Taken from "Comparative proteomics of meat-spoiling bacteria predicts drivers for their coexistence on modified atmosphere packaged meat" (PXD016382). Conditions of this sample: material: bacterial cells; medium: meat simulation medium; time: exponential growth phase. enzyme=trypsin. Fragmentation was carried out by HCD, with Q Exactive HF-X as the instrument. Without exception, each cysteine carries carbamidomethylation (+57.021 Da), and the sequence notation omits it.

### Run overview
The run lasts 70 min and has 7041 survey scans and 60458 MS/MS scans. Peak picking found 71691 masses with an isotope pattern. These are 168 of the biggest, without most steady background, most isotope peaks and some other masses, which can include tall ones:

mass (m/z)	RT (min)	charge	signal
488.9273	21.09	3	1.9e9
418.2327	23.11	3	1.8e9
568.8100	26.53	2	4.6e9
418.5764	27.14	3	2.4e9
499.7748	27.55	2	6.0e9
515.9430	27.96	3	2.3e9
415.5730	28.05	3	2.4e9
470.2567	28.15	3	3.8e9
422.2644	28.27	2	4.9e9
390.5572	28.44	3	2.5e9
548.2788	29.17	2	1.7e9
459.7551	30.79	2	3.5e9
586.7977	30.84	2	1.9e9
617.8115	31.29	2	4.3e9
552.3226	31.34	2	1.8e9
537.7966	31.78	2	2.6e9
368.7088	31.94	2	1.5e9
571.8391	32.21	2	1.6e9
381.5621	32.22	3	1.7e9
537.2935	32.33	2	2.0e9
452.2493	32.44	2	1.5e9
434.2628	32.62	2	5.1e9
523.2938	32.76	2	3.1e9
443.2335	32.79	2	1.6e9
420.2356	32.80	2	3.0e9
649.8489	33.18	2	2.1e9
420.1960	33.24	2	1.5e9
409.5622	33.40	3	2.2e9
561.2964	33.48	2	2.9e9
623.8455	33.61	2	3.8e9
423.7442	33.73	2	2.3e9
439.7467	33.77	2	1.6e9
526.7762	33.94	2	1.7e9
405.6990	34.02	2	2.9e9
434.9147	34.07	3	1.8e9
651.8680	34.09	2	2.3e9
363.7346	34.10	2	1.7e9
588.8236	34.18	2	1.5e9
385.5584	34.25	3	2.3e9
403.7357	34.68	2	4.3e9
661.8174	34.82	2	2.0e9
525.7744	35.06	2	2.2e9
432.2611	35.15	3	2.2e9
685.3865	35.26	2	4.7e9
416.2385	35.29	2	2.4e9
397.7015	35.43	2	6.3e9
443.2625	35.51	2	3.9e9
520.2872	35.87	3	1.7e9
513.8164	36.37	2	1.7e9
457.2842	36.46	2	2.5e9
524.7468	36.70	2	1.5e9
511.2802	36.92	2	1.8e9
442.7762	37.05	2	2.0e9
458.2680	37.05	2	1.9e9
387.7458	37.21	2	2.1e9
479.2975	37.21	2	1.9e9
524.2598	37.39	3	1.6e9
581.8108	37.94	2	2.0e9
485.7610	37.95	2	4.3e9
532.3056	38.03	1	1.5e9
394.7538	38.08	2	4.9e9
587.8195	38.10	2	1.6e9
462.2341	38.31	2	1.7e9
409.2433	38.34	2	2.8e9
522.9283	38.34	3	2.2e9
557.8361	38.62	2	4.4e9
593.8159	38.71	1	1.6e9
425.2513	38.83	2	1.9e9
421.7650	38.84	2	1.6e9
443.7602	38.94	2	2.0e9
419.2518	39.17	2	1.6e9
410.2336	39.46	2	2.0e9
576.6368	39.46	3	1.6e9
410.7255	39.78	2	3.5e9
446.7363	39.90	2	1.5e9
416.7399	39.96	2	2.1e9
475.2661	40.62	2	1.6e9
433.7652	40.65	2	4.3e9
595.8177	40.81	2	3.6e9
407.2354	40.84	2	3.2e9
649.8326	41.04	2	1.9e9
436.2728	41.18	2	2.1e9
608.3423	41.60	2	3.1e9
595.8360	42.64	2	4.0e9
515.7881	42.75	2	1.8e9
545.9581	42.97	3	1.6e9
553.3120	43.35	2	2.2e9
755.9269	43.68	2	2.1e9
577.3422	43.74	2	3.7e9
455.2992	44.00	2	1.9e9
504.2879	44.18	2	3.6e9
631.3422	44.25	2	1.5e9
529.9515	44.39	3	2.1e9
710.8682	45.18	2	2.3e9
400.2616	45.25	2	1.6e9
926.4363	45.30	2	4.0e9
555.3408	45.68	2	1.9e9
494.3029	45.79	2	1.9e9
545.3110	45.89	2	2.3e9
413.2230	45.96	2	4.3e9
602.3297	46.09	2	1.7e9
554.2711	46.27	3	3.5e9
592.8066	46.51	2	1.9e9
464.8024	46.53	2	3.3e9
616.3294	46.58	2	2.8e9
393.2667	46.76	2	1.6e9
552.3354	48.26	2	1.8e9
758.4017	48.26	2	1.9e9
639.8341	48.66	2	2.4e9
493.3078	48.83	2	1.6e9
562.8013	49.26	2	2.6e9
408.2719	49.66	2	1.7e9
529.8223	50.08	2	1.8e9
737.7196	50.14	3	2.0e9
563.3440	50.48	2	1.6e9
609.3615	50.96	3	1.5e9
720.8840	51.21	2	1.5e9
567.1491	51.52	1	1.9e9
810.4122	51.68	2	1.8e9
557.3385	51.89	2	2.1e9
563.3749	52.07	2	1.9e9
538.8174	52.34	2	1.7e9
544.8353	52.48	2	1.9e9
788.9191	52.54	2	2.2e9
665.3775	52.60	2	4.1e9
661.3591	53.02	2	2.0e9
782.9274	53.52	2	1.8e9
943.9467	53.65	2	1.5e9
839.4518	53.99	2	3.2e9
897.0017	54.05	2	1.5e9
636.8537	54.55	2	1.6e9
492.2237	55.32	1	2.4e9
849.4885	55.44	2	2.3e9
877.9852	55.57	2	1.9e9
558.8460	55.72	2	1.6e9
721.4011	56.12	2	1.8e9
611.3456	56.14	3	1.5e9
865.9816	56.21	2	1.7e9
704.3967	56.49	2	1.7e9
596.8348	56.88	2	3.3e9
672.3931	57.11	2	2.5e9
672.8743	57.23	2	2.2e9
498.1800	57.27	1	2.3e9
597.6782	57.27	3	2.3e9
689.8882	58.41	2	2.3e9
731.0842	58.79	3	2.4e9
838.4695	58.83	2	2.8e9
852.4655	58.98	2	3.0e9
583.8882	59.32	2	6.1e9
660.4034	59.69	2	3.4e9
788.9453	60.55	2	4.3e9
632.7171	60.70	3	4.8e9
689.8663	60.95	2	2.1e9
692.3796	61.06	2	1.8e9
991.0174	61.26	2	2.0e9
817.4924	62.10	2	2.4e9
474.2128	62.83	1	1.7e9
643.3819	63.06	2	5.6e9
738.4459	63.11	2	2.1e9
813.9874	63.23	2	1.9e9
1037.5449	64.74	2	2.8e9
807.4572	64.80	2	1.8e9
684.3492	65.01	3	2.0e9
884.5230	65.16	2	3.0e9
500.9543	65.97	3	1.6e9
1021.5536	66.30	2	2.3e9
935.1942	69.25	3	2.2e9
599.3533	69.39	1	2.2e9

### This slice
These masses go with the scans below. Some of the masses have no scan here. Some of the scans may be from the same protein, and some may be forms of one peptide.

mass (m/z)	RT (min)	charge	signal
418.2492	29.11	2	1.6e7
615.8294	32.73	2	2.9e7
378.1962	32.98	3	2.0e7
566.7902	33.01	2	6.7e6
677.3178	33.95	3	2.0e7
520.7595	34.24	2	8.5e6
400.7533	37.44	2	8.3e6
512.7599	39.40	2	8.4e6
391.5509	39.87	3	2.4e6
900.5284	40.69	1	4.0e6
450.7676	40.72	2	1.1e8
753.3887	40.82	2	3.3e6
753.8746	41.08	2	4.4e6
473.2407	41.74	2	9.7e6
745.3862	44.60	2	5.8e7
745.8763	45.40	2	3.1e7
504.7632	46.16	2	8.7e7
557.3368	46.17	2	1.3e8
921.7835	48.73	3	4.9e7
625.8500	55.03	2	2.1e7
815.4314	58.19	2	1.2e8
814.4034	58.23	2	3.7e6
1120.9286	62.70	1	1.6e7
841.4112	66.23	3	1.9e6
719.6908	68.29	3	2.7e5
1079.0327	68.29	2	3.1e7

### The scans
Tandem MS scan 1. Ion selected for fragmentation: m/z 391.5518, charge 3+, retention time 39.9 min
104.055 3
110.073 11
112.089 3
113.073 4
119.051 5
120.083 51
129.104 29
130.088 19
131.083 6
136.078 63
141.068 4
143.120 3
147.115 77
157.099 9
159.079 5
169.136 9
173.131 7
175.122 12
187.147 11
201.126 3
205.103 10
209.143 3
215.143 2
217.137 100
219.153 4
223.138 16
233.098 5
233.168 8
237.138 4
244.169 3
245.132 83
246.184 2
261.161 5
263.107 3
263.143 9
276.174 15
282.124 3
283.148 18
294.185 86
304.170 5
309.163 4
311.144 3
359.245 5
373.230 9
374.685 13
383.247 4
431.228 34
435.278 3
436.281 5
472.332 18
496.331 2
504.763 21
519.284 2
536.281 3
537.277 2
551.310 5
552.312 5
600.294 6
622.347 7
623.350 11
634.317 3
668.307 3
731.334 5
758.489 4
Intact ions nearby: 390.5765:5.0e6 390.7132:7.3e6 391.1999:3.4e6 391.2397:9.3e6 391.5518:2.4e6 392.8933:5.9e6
Fragment matches:
147.115: y1 +K
246.184: y2 +V
383.247: y3 +H
496.331: y4 +L
282.124: b3 +GSH
129.104: y1-18
130.088: y1-17
504.763: b9-18^2
110.073: H immonium
120.083: F immonium
Hits:
1) GSHFFTLHVK, probability 0.95
Source protein: DNA protection during starvation protein (dps, A0A2X0QGW3)

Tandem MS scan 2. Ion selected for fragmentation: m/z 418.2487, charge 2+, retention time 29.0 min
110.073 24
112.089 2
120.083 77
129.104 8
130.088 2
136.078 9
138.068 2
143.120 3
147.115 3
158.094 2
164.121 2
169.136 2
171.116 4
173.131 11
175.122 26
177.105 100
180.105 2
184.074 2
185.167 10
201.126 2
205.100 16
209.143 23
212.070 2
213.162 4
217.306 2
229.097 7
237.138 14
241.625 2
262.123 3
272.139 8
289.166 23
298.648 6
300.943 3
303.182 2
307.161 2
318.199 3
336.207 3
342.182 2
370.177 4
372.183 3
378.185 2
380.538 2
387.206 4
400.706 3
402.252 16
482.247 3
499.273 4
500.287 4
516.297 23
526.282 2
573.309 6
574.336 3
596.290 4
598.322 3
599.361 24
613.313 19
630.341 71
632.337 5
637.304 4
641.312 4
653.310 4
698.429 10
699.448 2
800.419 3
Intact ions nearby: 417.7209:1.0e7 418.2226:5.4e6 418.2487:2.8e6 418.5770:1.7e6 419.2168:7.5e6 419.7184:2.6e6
Fragment matches:
175.122: y1 +R
387.206: y3 +PD
500.287: y4 +I
599.361: y5 +V
698.429: y6 +V
237.138: b2 +HV
336.207: b3 +V
158.094: y1-17
272.139: y2-18
370.177: y3-17
318.199: b3-18
209.143: a2
110.073: H immonium
112.089: R-17 immonium
Hits:
1) HVVIPDR, probability 0.99
Source protein: UDP-N-acetylglucosamine 1-carboxyvinyltransferase (murAB, A0A1D2LBL5)

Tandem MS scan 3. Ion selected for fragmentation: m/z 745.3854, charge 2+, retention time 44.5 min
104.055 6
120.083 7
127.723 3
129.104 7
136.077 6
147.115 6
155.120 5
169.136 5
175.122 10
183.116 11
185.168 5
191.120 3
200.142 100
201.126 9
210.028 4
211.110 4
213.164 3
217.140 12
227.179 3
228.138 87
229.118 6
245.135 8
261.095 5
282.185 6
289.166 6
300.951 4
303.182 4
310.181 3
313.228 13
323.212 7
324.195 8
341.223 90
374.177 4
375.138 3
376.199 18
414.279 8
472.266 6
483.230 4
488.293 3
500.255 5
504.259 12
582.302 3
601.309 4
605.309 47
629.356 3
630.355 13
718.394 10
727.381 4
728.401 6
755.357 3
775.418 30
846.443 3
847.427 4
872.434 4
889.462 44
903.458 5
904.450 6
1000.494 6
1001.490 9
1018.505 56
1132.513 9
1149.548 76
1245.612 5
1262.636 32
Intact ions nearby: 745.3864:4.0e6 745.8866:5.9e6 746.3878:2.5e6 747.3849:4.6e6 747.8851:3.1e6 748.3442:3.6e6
Fragment matches:
175.122: y1 +R
289.166: y2 +N
376.199: y3 +S
504.259: y4 +Q
605.309: y5 +T
718.394: y6 +I
775.418: y7 +G
889.462: y8 +N
1018.505: y9 +E
1149.548: y10 +M
1262.636: y11 +L
228.138: b2 +NL
341.223: b3 +L
472.266: b4 +M
601.309: b5 +E
872.434: y8-17
1000.494: y9-18
1132.513: y10-17
1245.612: y11-17
211.110: b2-17
323.212: b3-18
324.195: b3-17
755.357: b7-17
200.142: a2
313.228: a3
217.140: internal LM-28
227.179: internal LL
245.135: internal LM
261.095: internal ME
374.177: internal LME
375.138: internal MEN
104.055: M immonium
Hits:
1) NLLMENGITQSNR, probability 0.99
Source protein: Ethanolamine utilization protein EutQ (eutQ, A0A1D2KQP0)

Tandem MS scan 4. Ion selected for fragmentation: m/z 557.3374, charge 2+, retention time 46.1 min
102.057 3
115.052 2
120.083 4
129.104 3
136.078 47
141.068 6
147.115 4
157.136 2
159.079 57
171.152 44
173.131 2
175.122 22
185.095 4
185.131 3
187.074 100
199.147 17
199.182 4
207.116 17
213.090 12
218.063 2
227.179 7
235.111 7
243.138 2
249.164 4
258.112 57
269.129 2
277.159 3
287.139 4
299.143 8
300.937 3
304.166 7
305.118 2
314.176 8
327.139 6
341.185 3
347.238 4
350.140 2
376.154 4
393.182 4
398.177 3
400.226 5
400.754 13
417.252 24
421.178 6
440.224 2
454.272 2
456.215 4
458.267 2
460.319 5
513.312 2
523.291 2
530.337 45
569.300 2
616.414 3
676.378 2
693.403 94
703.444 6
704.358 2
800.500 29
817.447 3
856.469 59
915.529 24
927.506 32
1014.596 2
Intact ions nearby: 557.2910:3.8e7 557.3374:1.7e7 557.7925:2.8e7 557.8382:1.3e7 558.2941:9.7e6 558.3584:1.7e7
Fragment matches:
147.115: y1 +K
347.238: y3 +SI
460.319: y4 +I
616.414: y6 +GV
703.444: y7 +S
800.500: y8 +P
400.754: y8^2
915.529: y9 +D
458.267: y9^2
1014.596: y10 +V
199.147: b2 +VV
314.176: b3 +D
129.104: y1-18
171.152: a2
Hits:
1) VVDPSGVISIK, probability 0.99
Source protein: Ethanolamine utilization protein EutQ (eutQ, A0A1D2KQP0)
Probable second peptide in the scan: DAAYYIIER, 2+, precursor 557.29. Ions: y1 175.122, b2 187.074, b3 258.112, y2 304.166, y3 417.252, b4 421.178, y4 530.337, y5 693.403, y6 856.469, y7 927.506

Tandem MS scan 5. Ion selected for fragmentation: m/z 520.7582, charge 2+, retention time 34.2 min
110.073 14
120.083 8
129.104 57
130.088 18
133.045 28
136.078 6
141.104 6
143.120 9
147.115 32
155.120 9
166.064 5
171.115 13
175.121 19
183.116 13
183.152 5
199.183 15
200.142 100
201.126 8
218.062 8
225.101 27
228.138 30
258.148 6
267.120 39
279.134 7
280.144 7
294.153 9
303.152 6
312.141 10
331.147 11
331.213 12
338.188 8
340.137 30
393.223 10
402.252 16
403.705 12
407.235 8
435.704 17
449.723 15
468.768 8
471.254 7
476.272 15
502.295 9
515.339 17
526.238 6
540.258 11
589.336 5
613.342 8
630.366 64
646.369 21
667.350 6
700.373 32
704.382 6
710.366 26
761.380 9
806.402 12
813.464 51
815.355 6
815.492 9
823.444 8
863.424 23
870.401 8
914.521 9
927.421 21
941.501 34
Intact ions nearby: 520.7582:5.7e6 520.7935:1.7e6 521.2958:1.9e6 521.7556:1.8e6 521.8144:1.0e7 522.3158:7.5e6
Fragment matches:
147.115: y1 +K
294.153: y2 +M(+15.99)
393.223: y3 +V
540.258: y4 +M(+15.99)
710.366: y6 +GL
870.401: y7 +C
435.704: y7^2
927.421: y8 +G
171.115: b2 +LG
331.147: b3 +C
129.104: y1-18
130.088: y1-17
646.369: y6-64
806.402: y7-64
403.705: y7-64^2
863.424: y8-64
143.120: a2
303.152: a3
133.045: C(cam) immonium
Hits:
1) LGCGLM(+15.99)VM(+15.99)K, probability 0.99
Source protein: Ethanolamine utilization protein EutQ (eutQ, A0A1D2KQP0)

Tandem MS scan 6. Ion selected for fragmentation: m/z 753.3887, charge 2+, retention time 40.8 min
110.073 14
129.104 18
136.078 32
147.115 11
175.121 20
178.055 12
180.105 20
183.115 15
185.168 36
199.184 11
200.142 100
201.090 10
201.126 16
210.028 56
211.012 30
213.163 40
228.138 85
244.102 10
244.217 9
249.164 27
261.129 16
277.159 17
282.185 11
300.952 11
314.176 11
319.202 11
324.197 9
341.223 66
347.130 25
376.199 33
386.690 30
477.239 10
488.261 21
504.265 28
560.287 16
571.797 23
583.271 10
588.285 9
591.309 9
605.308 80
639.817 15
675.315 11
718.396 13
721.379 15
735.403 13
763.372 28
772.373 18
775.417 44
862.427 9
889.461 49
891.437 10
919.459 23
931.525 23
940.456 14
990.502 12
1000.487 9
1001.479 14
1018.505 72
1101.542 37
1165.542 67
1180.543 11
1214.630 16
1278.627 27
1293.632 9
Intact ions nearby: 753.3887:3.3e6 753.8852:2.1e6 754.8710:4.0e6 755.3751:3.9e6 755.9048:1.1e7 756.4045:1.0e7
Relative to scan 3, this peptide measures about 16.01 Da heavier. Recurring here: scan 3's b3, y1, y3, y5, y6, y7, y8 and y9. Moved by the same mass: that scan's b4 to 488.261, y10 to 1165.542, y11 to 1278.627.
Fragment matches:
175.121: y1 +R
376.199: y3 +SN
605.308: y5 +TQ
718.396: y6 +I
775.417: y7 +G
889.461: y8 +N
1018.505: y9 +E
1165.542: y10 +M(+15.99)
583.271: y10^2
1278.627: y11 +L
639.817: y11^2
228.138: b2 +NL
341.223: b3 +L
488.261: b4 +M(+15.99)
588.285: y5-17
1000.487: y9-18
1001.479: y9-17
1101.542: y10-64
1214.630: y11-64
324.197: b3-17
200.142: a2
721.379: precursor-64^2
261.129: internal LM(+15.99)
Hits:
1) NLLM(+15.99)ENGITQSNR, probability 0.90
Source protein: Ethanolamine utilization protein EutQ (eutQ, A0A1D2KQP0)

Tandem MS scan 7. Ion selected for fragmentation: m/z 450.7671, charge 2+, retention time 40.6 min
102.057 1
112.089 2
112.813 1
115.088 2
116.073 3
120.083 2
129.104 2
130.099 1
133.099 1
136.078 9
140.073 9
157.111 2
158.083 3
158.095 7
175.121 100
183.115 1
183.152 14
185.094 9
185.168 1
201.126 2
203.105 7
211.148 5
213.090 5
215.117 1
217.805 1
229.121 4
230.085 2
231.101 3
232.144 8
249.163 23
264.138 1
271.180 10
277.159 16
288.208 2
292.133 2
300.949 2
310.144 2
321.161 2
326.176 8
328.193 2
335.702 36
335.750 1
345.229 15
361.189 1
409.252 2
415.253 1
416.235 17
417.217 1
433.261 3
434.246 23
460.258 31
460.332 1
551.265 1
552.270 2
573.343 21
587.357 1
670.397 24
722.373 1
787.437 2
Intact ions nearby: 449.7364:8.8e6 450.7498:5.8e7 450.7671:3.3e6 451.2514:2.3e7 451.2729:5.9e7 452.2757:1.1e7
Fragment matches:
175.121: y1 +R
232.144: y2 +G
361.189: y3 +E
460.258: y4 +V
573.343: y5 +I
787.437: y7 +DV
229.121: b2 +LD
328.193: b3 +V
157.111: y1-18
158.095: y1-17
215.117: y2-17
201.126: a2
102.057: E immonium
112.089: R-17 immonium
Hits:
1) LDVIVEGR, probability 0.99
Source protein: Ethanolamine utilization protein EutQ (eutQ, A0A1D2KQP0)

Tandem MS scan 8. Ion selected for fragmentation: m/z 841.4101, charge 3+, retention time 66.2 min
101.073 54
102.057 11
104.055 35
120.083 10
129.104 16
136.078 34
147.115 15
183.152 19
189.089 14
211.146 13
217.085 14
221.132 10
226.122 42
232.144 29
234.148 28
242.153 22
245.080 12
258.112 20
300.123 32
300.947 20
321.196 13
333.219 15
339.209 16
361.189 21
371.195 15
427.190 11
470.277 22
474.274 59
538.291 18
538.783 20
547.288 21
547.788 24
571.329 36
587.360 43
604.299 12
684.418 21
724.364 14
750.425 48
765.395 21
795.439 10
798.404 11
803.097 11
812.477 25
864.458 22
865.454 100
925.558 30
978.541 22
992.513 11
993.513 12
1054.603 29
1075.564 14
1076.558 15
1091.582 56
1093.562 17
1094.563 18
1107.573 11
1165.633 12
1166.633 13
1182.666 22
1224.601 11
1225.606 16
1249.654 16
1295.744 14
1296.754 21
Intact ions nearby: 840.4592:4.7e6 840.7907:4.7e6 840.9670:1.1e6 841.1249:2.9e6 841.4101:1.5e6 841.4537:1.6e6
Fragment matches:
232.144: y2 +GR
361.189: y3 +E
474.274: y4 +I
587.360: y5 +I
750.425: y6 +Y
865.454: y7 +D
978.541: y8 +I
217.085: b2 +DT
300.123: b3-18
189.089: a2
102.057: E immonium
120.083: F immonium
136.078: Y immonium
Hits:
1) DTTFDWKLEYDEIDYIIEGR with an M+1 precursor, probability 0.90
Source protein: Ethanolamine utilization protein EutQ (eutQ, A0A1D2KQP0)

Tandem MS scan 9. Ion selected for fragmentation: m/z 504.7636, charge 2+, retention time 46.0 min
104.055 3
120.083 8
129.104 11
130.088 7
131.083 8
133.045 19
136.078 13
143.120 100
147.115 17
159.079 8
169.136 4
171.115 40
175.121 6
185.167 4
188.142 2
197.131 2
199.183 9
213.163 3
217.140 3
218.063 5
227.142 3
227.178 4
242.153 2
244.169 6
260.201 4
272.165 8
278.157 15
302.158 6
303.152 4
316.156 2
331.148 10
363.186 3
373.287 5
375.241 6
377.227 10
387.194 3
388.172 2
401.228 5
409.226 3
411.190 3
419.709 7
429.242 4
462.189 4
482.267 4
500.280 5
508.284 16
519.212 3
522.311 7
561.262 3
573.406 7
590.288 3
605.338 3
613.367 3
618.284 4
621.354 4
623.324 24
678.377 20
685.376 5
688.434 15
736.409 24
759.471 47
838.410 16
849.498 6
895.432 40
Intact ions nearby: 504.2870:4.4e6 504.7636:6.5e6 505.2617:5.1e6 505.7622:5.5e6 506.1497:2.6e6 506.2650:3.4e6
Against scan 5, the neutral mass is about 31.99 Da lighter. Recurring here: scan 5's b2, b3 and y1. Shifted by that mass, divided by the ion's charge: scan 5's y6 to 678.377, y7 to 838.410, y7^2 to 419.709, y8 to 895.432.
Fragment matches:
147.115: y1 +K
278.157: y2 +M
377.227: y3 +V
621.354: y5 +LM
678.377: y6 +G
838.410: y7 +C
419.709: y7^2
895.432: y8 +G
171.115: b2 +LG
331.148: b3 +C
388.172: b4 +G
129.104: y1-18
130.088: y1-17
143.120: a2
303.152: a3
218.063: internal GC
302.158: internal GLM
401.228: internal GLMV
462.189: internal CGLM
104.055: M immonium
133.045: C(cam) immonium
Hits:
1) LGCGLMVMK, probability 0.99
Source protein: Ethanolamine utilization protein EutQ (eutQ, A0A1D2KQP0)
Probable second peptide in the scan: SAIIDVYAR, 2+, precursor 504.29. Ions: b2 159.079, y1 175.121, b3 272.165, y3 409.226, b5 500.280, y5 623.324, y6 736.409, y7 849.498

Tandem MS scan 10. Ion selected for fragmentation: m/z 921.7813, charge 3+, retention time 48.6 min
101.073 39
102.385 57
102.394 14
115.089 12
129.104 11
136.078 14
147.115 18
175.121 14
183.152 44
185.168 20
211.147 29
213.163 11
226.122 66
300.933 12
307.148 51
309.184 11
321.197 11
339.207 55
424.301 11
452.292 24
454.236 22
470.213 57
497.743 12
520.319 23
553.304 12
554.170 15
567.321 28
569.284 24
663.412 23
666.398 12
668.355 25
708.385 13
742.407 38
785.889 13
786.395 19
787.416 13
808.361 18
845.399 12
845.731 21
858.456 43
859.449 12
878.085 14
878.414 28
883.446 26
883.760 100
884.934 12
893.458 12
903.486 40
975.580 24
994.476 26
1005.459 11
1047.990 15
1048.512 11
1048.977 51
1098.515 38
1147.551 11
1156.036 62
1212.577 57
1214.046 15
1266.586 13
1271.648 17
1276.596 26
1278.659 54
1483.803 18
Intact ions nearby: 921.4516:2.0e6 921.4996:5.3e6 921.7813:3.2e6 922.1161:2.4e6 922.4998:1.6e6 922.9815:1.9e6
Fragment matches:
147.115: y1 +K
307.148: y2 +C
470.213: y3 +Y
569.284: y4 +V
668.355: y5 +V
994.476: y8 +PND
497.743: y8^2
1266.586: y11 +TGN
1005.459: y17^2
1048.977: y18^2 +S
1098.515: y19^2 +V
1156.036: y20^2 +D
1212.577: y21^2 +L
1276.596: y22^2 +Q
883.760: y23^3 +P
211.147: b2 +LP
339.207: b3 +Q
452.292: b4 +L
567.321: b5 +D
666.398: b6 +V
884.934: b16^2
1047.990: b19^2 +PND
129.104: y1-18
321.197: b3-18
183.152: a2
424.301: a4
454.236: internal PQLD
553.304: internal PQLDV
101.073: Q immonium
136.078: Y immonium
Hits:
1) LPQLDVSEDDRLDTGNPNDVVYCK with an M+1 precursor, probability 0.99
Source protein: Ethanolamine utilization protein EutQ (eutQ, A0A1D2KQP0)

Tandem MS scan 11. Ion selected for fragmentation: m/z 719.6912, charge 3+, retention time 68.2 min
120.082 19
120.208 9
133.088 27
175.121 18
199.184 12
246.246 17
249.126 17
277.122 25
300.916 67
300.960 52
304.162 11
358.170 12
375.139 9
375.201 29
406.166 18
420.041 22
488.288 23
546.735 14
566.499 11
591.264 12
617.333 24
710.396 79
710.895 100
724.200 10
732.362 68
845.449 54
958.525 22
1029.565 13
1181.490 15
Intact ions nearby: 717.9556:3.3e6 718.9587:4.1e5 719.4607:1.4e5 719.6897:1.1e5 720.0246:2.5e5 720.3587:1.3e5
Fragment matches:
175.121: y1 +R
304.162: y2 +E
375.201: y3 +A
488.288: y4 +I
617.333: y5 +E
732.362: y6 +D
845.449: y7 +L
958.525: y8 +I
1029.565: y9 +A
277.122: b2 +FE
406.166: b3 +E
249.126: a2
120.082: F immonium
Hits:
1) FEELYDETTAILDEIAER, probability 0.99
Source protein: DNA protection during starvation protein (dps, A0A2X0QGW3)

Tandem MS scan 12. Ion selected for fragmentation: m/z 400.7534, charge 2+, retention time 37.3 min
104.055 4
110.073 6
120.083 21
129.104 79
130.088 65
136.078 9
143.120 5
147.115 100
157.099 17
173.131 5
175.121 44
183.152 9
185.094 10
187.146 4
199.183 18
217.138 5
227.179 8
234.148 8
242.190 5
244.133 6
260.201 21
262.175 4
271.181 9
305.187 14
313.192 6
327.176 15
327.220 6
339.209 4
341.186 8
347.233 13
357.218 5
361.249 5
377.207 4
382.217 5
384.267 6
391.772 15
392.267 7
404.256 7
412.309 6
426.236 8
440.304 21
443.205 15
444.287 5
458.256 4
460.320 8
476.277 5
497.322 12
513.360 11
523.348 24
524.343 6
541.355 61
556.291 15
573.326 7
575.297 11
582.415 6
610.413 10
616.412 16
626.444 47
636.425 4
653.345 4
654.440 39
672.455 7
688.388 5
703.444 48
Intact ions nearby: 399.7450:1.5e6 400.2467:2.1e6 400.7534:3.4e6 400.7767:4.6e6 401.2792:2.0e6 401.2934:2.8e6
Compared with scan 4, the neutral mass is about 313.17 Da lighter. Recurring here: scan 4's y1, y3, y4, y6 and y7.
Fragment matches:
147.115: y1 +K
260.201: y2 +I
347.233: y3 +S
460.320: y4 +I
616.412: y6 +GV
703.444: y7 +S
185.094: b2 +PS
341.186: b4 +GV
129.104: y1-18
130.088: y1-17
242.190: y2-18
157.099: a2
313.192: a4
244.133: internal SGV
357.218: internal SGVI
Hits:
1) PSGVISIK, probability 0.85
2) PSGVLSIK, probability 0.10
Source protein: Ethanolamine utilization protein EutQ (eutQ, A0A1D2KQP0)

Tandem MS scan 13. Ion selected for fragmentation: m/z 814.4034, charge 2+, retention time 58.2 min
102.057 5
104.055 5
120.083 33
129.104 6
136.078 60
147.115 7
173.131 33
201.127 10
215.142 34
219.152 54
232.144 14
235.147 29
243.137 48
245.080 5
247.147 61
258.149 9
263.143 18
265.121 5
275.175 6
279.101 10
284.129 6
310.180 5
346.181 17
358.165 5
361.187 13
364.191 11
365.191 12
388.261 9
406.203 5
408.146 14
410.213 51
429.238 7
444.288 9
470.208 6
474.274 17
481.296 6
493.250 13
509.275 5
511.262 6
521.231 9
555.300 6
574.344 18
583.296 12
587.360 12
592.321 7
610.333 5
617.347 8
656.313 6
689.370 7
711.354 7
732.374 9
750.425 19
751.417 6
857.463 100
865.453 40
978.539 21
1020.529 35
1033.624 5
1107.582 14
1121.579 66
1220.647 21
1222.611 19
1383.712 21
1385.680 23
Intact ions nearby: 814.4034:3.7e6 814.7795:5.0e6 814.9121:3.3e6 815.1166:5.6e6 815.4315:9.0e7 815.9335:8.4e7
Fragment matches:
232.144: y2 +GR
361.187: y3 +E
474.274: y4 +I
587.360: y5 +I
750.425: y6 +Y
865.453: y7 +D
978.539: y8 +I
1107.582: y9 +E
1222.611: y10 +D
1385.680: y11 +Y
243.137: b2 +LE
406.203: b3 +Y
521.231: b4 +D
215.142: a2
358.165: internal DEI
408.146: internal EYD
102.057: E immonium
136.078: Y immonium
Hits:
1) LEYDEIDYIIEGR, probability 0.90
Source protein: Ethanolamine utilization protein EutQ (eutQ, A0A1D2KQP0)

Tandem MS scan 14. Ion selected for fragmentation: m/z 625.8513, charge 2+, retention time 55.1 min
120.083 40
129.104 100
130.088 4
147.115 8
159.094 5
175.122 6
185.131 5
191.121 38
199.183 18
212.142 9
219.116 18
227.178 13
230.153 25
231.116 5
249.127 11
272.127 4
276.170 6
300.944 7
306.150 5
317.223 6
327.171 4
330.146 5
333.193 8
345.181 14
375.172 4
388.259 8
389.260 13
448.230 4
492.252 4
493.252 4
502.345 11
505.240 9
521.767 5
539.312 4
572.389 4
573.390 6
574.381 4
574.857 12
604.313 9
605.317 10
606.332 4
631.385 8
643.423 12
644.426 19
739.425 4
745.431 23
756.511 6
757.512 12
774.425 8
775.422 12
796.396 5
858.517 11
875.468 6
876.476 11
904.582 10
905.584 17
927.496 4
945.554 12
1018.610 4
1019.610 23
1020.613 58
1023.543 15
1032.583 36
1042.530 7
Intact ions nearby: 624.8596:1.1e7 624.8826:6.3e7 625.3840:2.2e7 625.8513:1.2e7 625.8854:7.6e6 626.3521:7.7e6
Fragment matches:
175.122: y1 +R
276.170: y2 +T
389.260: y3 +L
502.345: y4 +L
631.385: y5 +E
745.431: y6 +N
858.517: y7 +L
945.554: y8 +S
1032.583: y9 +S
219.116: b2 +AF
306.150: b3 +S
375.172: b4-18
191.121: a2
120.083: F immonium
Hits:
1) AFSSLNELLTR, probability 0.99
Source protein: L-serine dehydratase (sdaAA, A0A1D2LXS2)
Probable second peptide in the scan: TKDFIAALAGLK, 2+, precursor 624.38. Ions: y1 147.115, b2 230.153, y3 317.223, b3 345.181, y4 388.259, b4 492.252, y6 572.389, y7 643.423, y8 756.511, y10 1018.610

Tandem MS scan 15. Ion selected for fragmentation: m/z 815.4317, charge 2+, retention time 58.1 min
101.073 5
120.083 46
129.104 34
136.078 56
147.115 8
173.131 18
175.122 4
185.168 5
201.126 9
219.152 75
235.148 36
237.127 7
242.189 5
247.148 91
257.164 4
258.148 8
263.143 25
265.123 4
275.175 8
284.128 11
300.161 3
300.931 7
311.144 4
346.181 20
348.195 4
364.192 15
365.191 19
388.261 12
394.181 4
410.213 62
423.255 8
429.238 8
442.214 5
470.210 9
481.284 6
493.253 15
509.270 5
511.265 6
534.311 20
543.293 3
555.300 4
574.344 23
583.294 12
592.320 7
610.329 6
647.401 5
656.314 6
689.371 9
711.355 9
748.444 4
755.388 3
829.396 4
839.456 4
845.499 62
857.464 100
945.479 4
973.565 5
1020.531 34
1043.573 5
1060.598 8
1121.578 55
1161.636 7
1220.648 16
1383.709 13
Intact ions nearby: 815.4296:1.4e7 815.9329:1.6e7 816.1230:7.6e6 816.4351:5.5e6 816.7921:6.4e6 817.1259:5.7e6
Fragment matches:
147.115: y1 +K
275.175: y2 +Q
388.261: y3 +L
574.344: y4 +W
689.371: y5 +D
857.464: y7 +PA
429.238: y7^2
1020.531: y8 +Y
1121.578: y9 +T
1220.648: y10 +V
1383.709: y11 +Y
247.148: b2 +FV
410.213: b3 +Y
610.329: b5 +VT
129.104: y1-18
257.164: y2-18
258.148: y2-17
839.456: y7-18
592.320: b5-18
755.388: b6-18
219.152: a2
173.131: internal VT-28
201.126: internal VT
235.148: internal VY-28
237.127: internal TY-28
263.143: internal VY
265.123: internal TY
284.128: internal PAD
346.181: internal YVT-18
364.192: internal YVT
470.210: internal PADW
583.294: internal PADWL
711.355: internal PADWLQ
101.073: Q immonium
120.083: F immonium
136.078: Y immonium
Hits:
1) FVYVTYPADWLQK, probability 0.99
Source protein: Ethanolamine utilization protein EutQ (eutQ, A0A1D2KQP0)
Probable second peptide in the scan: VLKPGGLFACLETSQPTLPVYR, 3+, precursor 816.12. Ions: y1 175.122, y4 534.311, y5 647.401, y6 748.444, y7 845.499, y8 973.565, y9 1060.598, y10 1161.636

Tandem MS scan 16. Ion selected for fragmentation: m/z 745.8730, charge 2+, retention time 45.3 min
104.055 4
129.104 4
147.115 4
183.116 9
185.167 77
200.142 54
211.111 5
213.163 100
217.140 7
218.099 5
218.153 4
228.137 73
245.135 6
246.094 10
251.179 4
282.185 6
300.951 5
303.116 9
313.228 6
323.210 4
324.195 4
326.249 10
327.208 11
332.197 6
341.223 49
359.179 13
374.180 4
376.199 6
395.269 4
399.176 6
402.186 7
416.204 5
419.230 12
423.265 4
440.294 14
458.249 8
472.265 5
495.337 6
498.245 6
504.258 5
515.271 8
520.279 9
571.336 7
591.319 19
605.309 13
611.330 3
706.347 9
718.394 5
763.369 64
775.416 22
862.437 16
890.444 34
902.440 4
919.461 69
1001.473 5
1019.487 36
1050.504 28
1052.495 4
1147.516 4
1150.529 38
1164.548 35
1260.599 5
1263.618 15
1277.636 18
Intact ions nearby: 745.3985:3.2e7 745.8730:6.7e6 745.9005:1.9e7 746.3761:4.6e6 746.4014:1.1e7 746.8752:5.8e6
Relative to scan 3, this peptide measures about 0.98 Da heavier. The peaks in common include scan 3's b2, b3, b4, y3, y4, y5, y6 and y7. Moved by the same mass: that scan's y8 to 890.444, y9 to 1019.487, y10 to 1150.529, y11 to 1263.618.
Fragment matches:
376.199: y3 +SNR
504.258: y4 +Q
605.309: y5 +T
718.394: y6 +I
775.416: y7 +G
890.444: y8 +N(+0.98)
1019.487: y9 +E
1150.529: y10 +M
1263.618: y11 +L
228.137: b2 +NL
341.223: b3 +L
472.265: b4 +M
1001.473: y9-18
211.111: b2-17
323.210: b3-18
324.195: b3-17
200.142: a2
313.228: a3
374.180: internal LME
104.055: M immonium
Hits:
1) NLLMEN(+0.98)GITQSNR, probability 0.99
Source protein: Ethanolamine utilization protein EutQ (eutQ, A0A1D2KQP0)

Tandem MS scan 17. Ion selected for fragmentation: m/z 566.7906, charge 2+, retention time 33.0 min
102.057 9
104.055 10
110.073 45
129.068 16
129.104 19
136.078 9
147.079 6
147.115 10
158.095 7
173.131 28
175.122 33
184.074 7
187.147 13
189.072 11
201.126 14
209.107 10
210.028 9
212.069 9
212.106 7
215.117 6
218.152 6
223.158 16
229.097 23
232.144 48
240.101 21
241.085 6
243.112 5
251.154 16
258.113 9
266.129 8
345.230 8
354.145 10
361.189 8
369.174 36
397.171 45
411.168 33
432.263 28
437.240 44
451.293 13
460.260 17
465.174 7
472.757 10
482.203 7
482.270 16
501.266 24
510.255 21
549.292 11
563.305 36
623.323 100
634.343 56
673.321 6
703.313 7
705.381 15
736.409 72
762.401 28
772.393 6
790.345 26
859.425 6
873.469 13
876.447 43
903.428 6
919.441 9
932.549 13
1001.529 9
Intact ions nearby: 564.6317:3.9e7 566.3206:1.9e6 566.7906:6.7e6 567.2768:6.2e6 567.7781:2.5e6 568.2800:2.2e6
Fragment matches:
175.122: y1 +R
232.144: y2 +G
361.189: y3 +E
460.260: y4 +V
623.323: y5 +Y
736.409: y6 +I
873.469: y7 +H
437.240: y7^2
472.757: y8^2 +A
1001.529: y9 +G
501.266: y9^2
189.072: b2 +MG
397.171: b4 +AH
510.255: b5 +I
673.321: b6 +Y
772.393: b7 +V
158.095: y1-17
215.117: y2-17
369.174: a4
129.068: internal GA
209.107: internal AH
223.158: internal HI-28
251.154: internal HI
266.129: internal GAH
102.057: E immonium
104.055: M immonium
110.073: H immonium
136.078: Y immonium
Hits:
1) MGAHIYVEGR, probability 0.99
Source protein: UDP-N-acetylglucosamine 1-carboxyvinyltransferase (murAB, A0A1D2LBL5)
Probable second peptide in the scan: EQNGAAMSLGR, 2+, precursor 567.28. Ions: b2 258.113, y3 345.230, y4 432.263, y5 563.305, y6 634.343, y7 705.381, y8 762.401, y9 876.447

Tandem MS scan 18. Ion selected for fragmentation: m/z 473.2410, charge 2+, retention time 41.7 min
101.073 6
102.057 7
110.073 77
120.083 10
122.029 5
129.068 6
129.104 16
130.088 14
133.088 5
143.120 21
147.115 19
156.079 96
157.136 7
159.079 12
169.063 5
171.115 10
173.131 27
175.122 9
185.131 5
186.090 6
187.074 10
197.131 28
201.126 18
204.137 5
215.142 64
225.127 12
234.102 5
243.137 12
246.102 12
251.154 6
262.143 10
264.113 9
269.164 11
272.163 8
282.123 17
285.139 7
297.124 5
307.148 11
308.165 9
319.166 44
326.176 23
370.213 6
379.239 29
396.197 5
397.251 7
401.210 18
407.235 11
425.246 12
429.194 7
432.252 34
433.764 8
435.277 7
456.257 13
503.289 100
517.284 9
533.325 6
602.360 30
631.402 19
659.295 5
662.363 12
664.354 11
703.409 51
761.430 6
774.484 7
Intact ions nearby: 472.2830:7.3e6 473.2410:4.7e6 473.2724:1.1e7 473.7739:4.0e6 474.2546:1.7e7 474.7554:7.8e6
Against scan 1, this peptide measures about 227.17 Da lighter. The peaks in common include scan 1's b3. Moved by the same mass: scan 1's y3 to 156.079 (y1 here), y4 to 269.164 (y2 here).
Fragment matches:
156.079: y1 +H
269.164: y2 +L
370.213: y3 +T
517.284: y4 +F
664.354: y5 +F
401.210: y6^2 +H
282.123: b3 +GSH
429.194: b4 +F
251.154: y2-18
264.113: b3-18
396.197: internal FFT
110.073: H immonium
120.083: F immonium
Hits:
1) GSHFFTLH, probability 0.99
Source protein: DNA protection during starvation protein (dps, A0A2X0QGW3)

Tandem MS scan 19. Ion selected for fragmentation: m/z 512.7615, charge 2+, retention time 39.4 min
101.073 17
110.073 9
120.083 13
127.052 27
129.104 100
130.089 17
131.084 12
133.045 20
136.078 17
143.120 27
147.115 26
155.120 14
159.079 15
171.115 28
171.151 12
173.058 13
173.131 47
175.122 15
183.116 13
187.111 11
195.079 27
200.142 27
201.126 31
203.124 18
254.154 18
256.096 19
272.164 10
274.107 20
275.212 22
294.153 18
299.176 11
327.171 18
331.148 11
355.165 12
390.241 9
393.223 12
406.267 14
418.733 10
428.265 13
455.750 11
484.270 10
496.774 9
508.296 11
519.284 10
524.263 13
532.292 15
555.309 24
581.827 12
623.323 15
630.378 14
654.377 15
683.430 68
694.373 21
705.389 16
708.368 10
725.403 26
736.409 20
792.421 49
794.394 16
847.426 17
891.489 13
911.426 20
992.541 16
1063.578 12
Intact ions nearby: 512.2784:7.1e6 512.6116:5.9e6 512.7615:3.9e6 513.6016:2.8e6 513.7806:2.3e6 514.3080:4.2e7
Against scan 5, the neutral mass is about 15.99 Da lighter. Recurring here: scan 5's b2, b3, y1, y2 and y3. Shifted by that mass: scan 5's y4 to 524.263, y6 to 694.373, y8 to 911.426.
Fragment matches:
147.115: y1 +K
294.153: y2 +M(+15.99)
393.223: y3 +V
524.263: y4 +M
694.373: y6 +GL
911.426: y8 +GC
171.115: b2 +LG
331.148: b3 +C
129.104: y1-18
130.089: y1-17
847.426: y8-64
143.120: a2
133.045: C(cam) immonium
Hits:
1) LGCGLMVM(+15.99)K, probability 0.99
Source protein: Ethanolamine utilization protein EutQ (eutQ, A0A1D2KQP0)
Probable second peptide in the scan: GDTVVATVSSVEDKK, 3+, precursor 512.28. Ions: b2 173.058, b3 274.107, y2 275.212, y3 390.241, y4 519.284, y6 705.389, y7 792.421, y8 891.489, y9 992.541, y10 1063.578

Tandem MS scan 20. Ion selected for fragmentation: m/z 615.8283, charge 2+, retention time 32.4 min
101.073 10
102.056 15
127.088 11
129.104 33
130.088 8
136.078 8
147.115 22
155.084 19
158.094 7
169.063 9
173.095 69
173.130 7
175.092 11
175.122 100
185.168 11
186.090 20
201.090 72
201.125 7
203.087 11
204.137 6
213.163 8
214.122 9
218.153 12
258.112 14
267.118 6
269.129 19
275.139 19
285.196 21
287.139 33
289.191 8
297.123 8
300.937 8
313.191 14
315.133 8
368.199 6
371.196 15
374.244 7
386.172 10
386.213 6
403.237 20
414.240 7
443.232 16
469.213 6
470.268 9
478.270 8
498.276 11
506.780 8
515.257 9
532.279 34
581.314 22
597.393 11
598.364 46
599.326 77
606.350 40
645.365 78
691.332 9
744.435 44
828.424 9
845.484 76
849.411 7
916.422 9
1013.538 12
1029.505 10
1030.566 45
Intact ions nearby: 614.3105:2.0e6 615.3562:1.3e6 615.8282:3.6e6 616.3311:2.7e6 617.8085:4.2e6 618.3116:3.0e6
Fragment matches:
147.115: y1 +K
218.153: y2 +A
289.191: y3 +A
403.237: y4 +N
532.279: y5 +E
645.365: y6 +I
744.435: y7 +V
845.484: y8 +T
1030.566: y10 +GQ
201.090: b2 +AE
258.112: b3 +G
386.172: b4 +Q
828.424: b8
129.104: y1-18
130.088: y1-17
201.125: y2-17
386.213: y4-17
515.257: y5-17
414.240: y8-18^2
478.270: y9-18^2
1013.538: y10-17
506.780: y10-18^2
469.213: b5-18
173.095: a2
158.094: internal GQ-28
185.168: internal VI-28
186.090: internal GQ
213.163: internal VI
269.129: internal GQT-18
287.139: internal GQT
297.123: internal EGQ-18
315.133: internal EGQ
101.073: Q immonium
102.056: E immonium
Hits:
1) AEGQTVIENAAK, probability 0.99
Source protein: UDP-N-acetylglucosamine 1-carboxyvinyltransferase (murAB, A0A1D2LBL5)

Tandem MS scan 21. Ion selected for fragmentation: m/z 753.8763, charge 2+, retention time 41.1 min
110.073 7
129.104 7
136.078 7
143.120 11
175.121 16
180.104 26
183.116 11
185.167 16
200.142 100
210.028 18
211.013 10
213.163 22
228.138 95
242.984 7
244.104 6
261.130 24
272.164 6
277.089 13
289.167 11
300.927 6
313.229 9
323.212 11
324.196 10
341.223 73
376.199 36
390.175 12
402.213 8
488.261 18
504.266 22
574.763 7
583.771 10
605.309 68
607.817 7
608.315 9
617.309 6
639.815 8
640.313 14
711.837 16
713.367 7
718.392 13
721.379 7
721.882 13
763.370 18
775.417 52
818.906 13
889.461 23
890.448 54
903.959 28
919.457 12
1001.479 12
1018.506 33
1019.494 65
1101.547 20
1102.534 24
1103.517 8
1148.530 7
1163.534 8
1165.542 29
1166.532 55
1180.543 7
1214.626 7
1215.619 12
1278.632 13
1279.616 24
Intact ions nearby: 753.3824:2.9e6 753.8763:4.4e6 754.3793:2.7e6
Compared with scan 6, this peptide measures about 0.98 Da heavier. Shared peaks include scan 6's b2, b3, b4, y1, y3, y5, y6 and y7. Shifted by that mass, divided by the ion's charge: scan 6's y8 to 890.448, y9 to 1019.494, y10 to 1166.532, y10^2 to 583.771, y11 to 1279.616.
Fragment matches:
175.121: y1 +R
289.167: y2 +N
376.199: y3 +S
504.266: y4 +Q
605.309: y5 +T
718.392: y6 +I
775.417: y7 +G
890.448: y8 +N(+0.98)
1019.494: y9 +E
1166.532: y10 +M(+15.99)
583.771: y10^2
1279.616: y11 +L
640.313: y11^2
228.138: b2 +NL
341.223: b3 +L
488.261: b4 +M(+15.99)
617.309: b5 +E
1001.479: y9-18
1102.534: y10-64
1148.530: y10-18
574.763: y10-18^2
1215.619: y11-64
608.315: y11-64^2
323.212: b3-18
324.196: b3-17
200.142: a2
313.229: a3
261.130: internal LM(+15.99)
272.164: internal GIT
277.089: internal M(+15.99)E
390.175: internal LM(+15.99)E
Hits:
1) NLLM(+15.99)EN(+0.98)GITQSNR, probability 0.99
Source protein: Ethanolamine utilization protein EutQ (eutQ, A0A1D2KQP0)

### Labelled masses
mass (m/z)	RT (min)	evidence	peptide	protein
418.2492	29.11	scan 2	HVVIPDR	murAB
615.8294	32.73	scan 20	AEGQTVIENAAK	murAB
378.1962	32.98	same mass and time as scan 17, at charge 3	MGAHIYVEGR	murAB
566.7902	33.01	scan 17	MGAHIYVEGR	murAB
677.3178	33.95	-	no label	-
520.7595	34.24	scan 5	LGCGLM(+15.99)VM(+15.99)K	eutQ
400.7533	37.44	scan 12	PSGVISIK	eutQ
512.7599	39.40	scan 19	LGCGLMVM(+15.99)K	eutQ
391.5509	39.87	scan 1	GSHFFTLHVK	dps
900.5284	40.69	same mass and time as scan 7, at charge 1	LDVIVEGR	eutQ
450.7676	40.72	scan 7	LDVIVEGR	eutQ
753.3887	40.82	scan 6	NLLM(+15.99)ENGITQSNR	eutQ
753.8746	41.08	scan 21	NLLM(+15.99)EN(+0.98)GITQSNR	eutQ
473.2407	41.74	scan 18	GSHFFTLH	dps
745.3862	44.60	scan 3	NLLMENGITQSNR	eutQ
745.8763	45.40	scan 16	NLLMEN(+0.98)GITQSNR	eutQ
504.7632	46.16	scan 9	LGCGLMVMK	eutQ
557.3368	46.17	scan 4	VVDPSGVISIK	eutQ
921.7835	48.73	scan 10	LPQLDVSEDDRLDTGNPNDVVYCK with an M+1 precursor	eutQ
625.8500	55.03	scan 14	AFSSLNELLTR	sdaAA
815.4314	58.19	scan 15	FVYVTYPADWLQK	eutQ
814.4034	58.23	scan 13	LEYDEIDYIIEGR	eutQ
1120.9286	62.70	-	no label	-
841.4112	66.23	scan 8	DTTFDWKLEYDEIDYIIEGR with an M+1 precursor	eutQ
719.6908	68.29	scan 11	FEELYDETTAILDEIAER	dps
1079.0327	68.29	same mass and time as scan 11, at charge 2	FEELYDETTAILDEIAER	dps

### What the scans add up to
- Scans 1, 11 and 18: 3 peptides of DNA protection during starvation protein (dps, A0A2X0QGW3). These scans cover residues 36-63 of its 159 residues.
- Scans 2, 17 and 20: 3 peptides of UDP-N-acetylglucosamine 1-carboxyvinyltransferase (murAB, A0A1D2LBL5). These scans cover residues 179-190, 229-235 and 344-353 of its 422 residues.
- Scans 3, 4, 5, 6, 7, 8, 9, 10, 12, 13, 15, 16, 19 and 21: 9 peptides of Ethanolamine utilization protein EutQ (eutQ, A0A1D2KQP0). These scans cover residues 15-62, 73-109 and 137-149 of its 149 residues.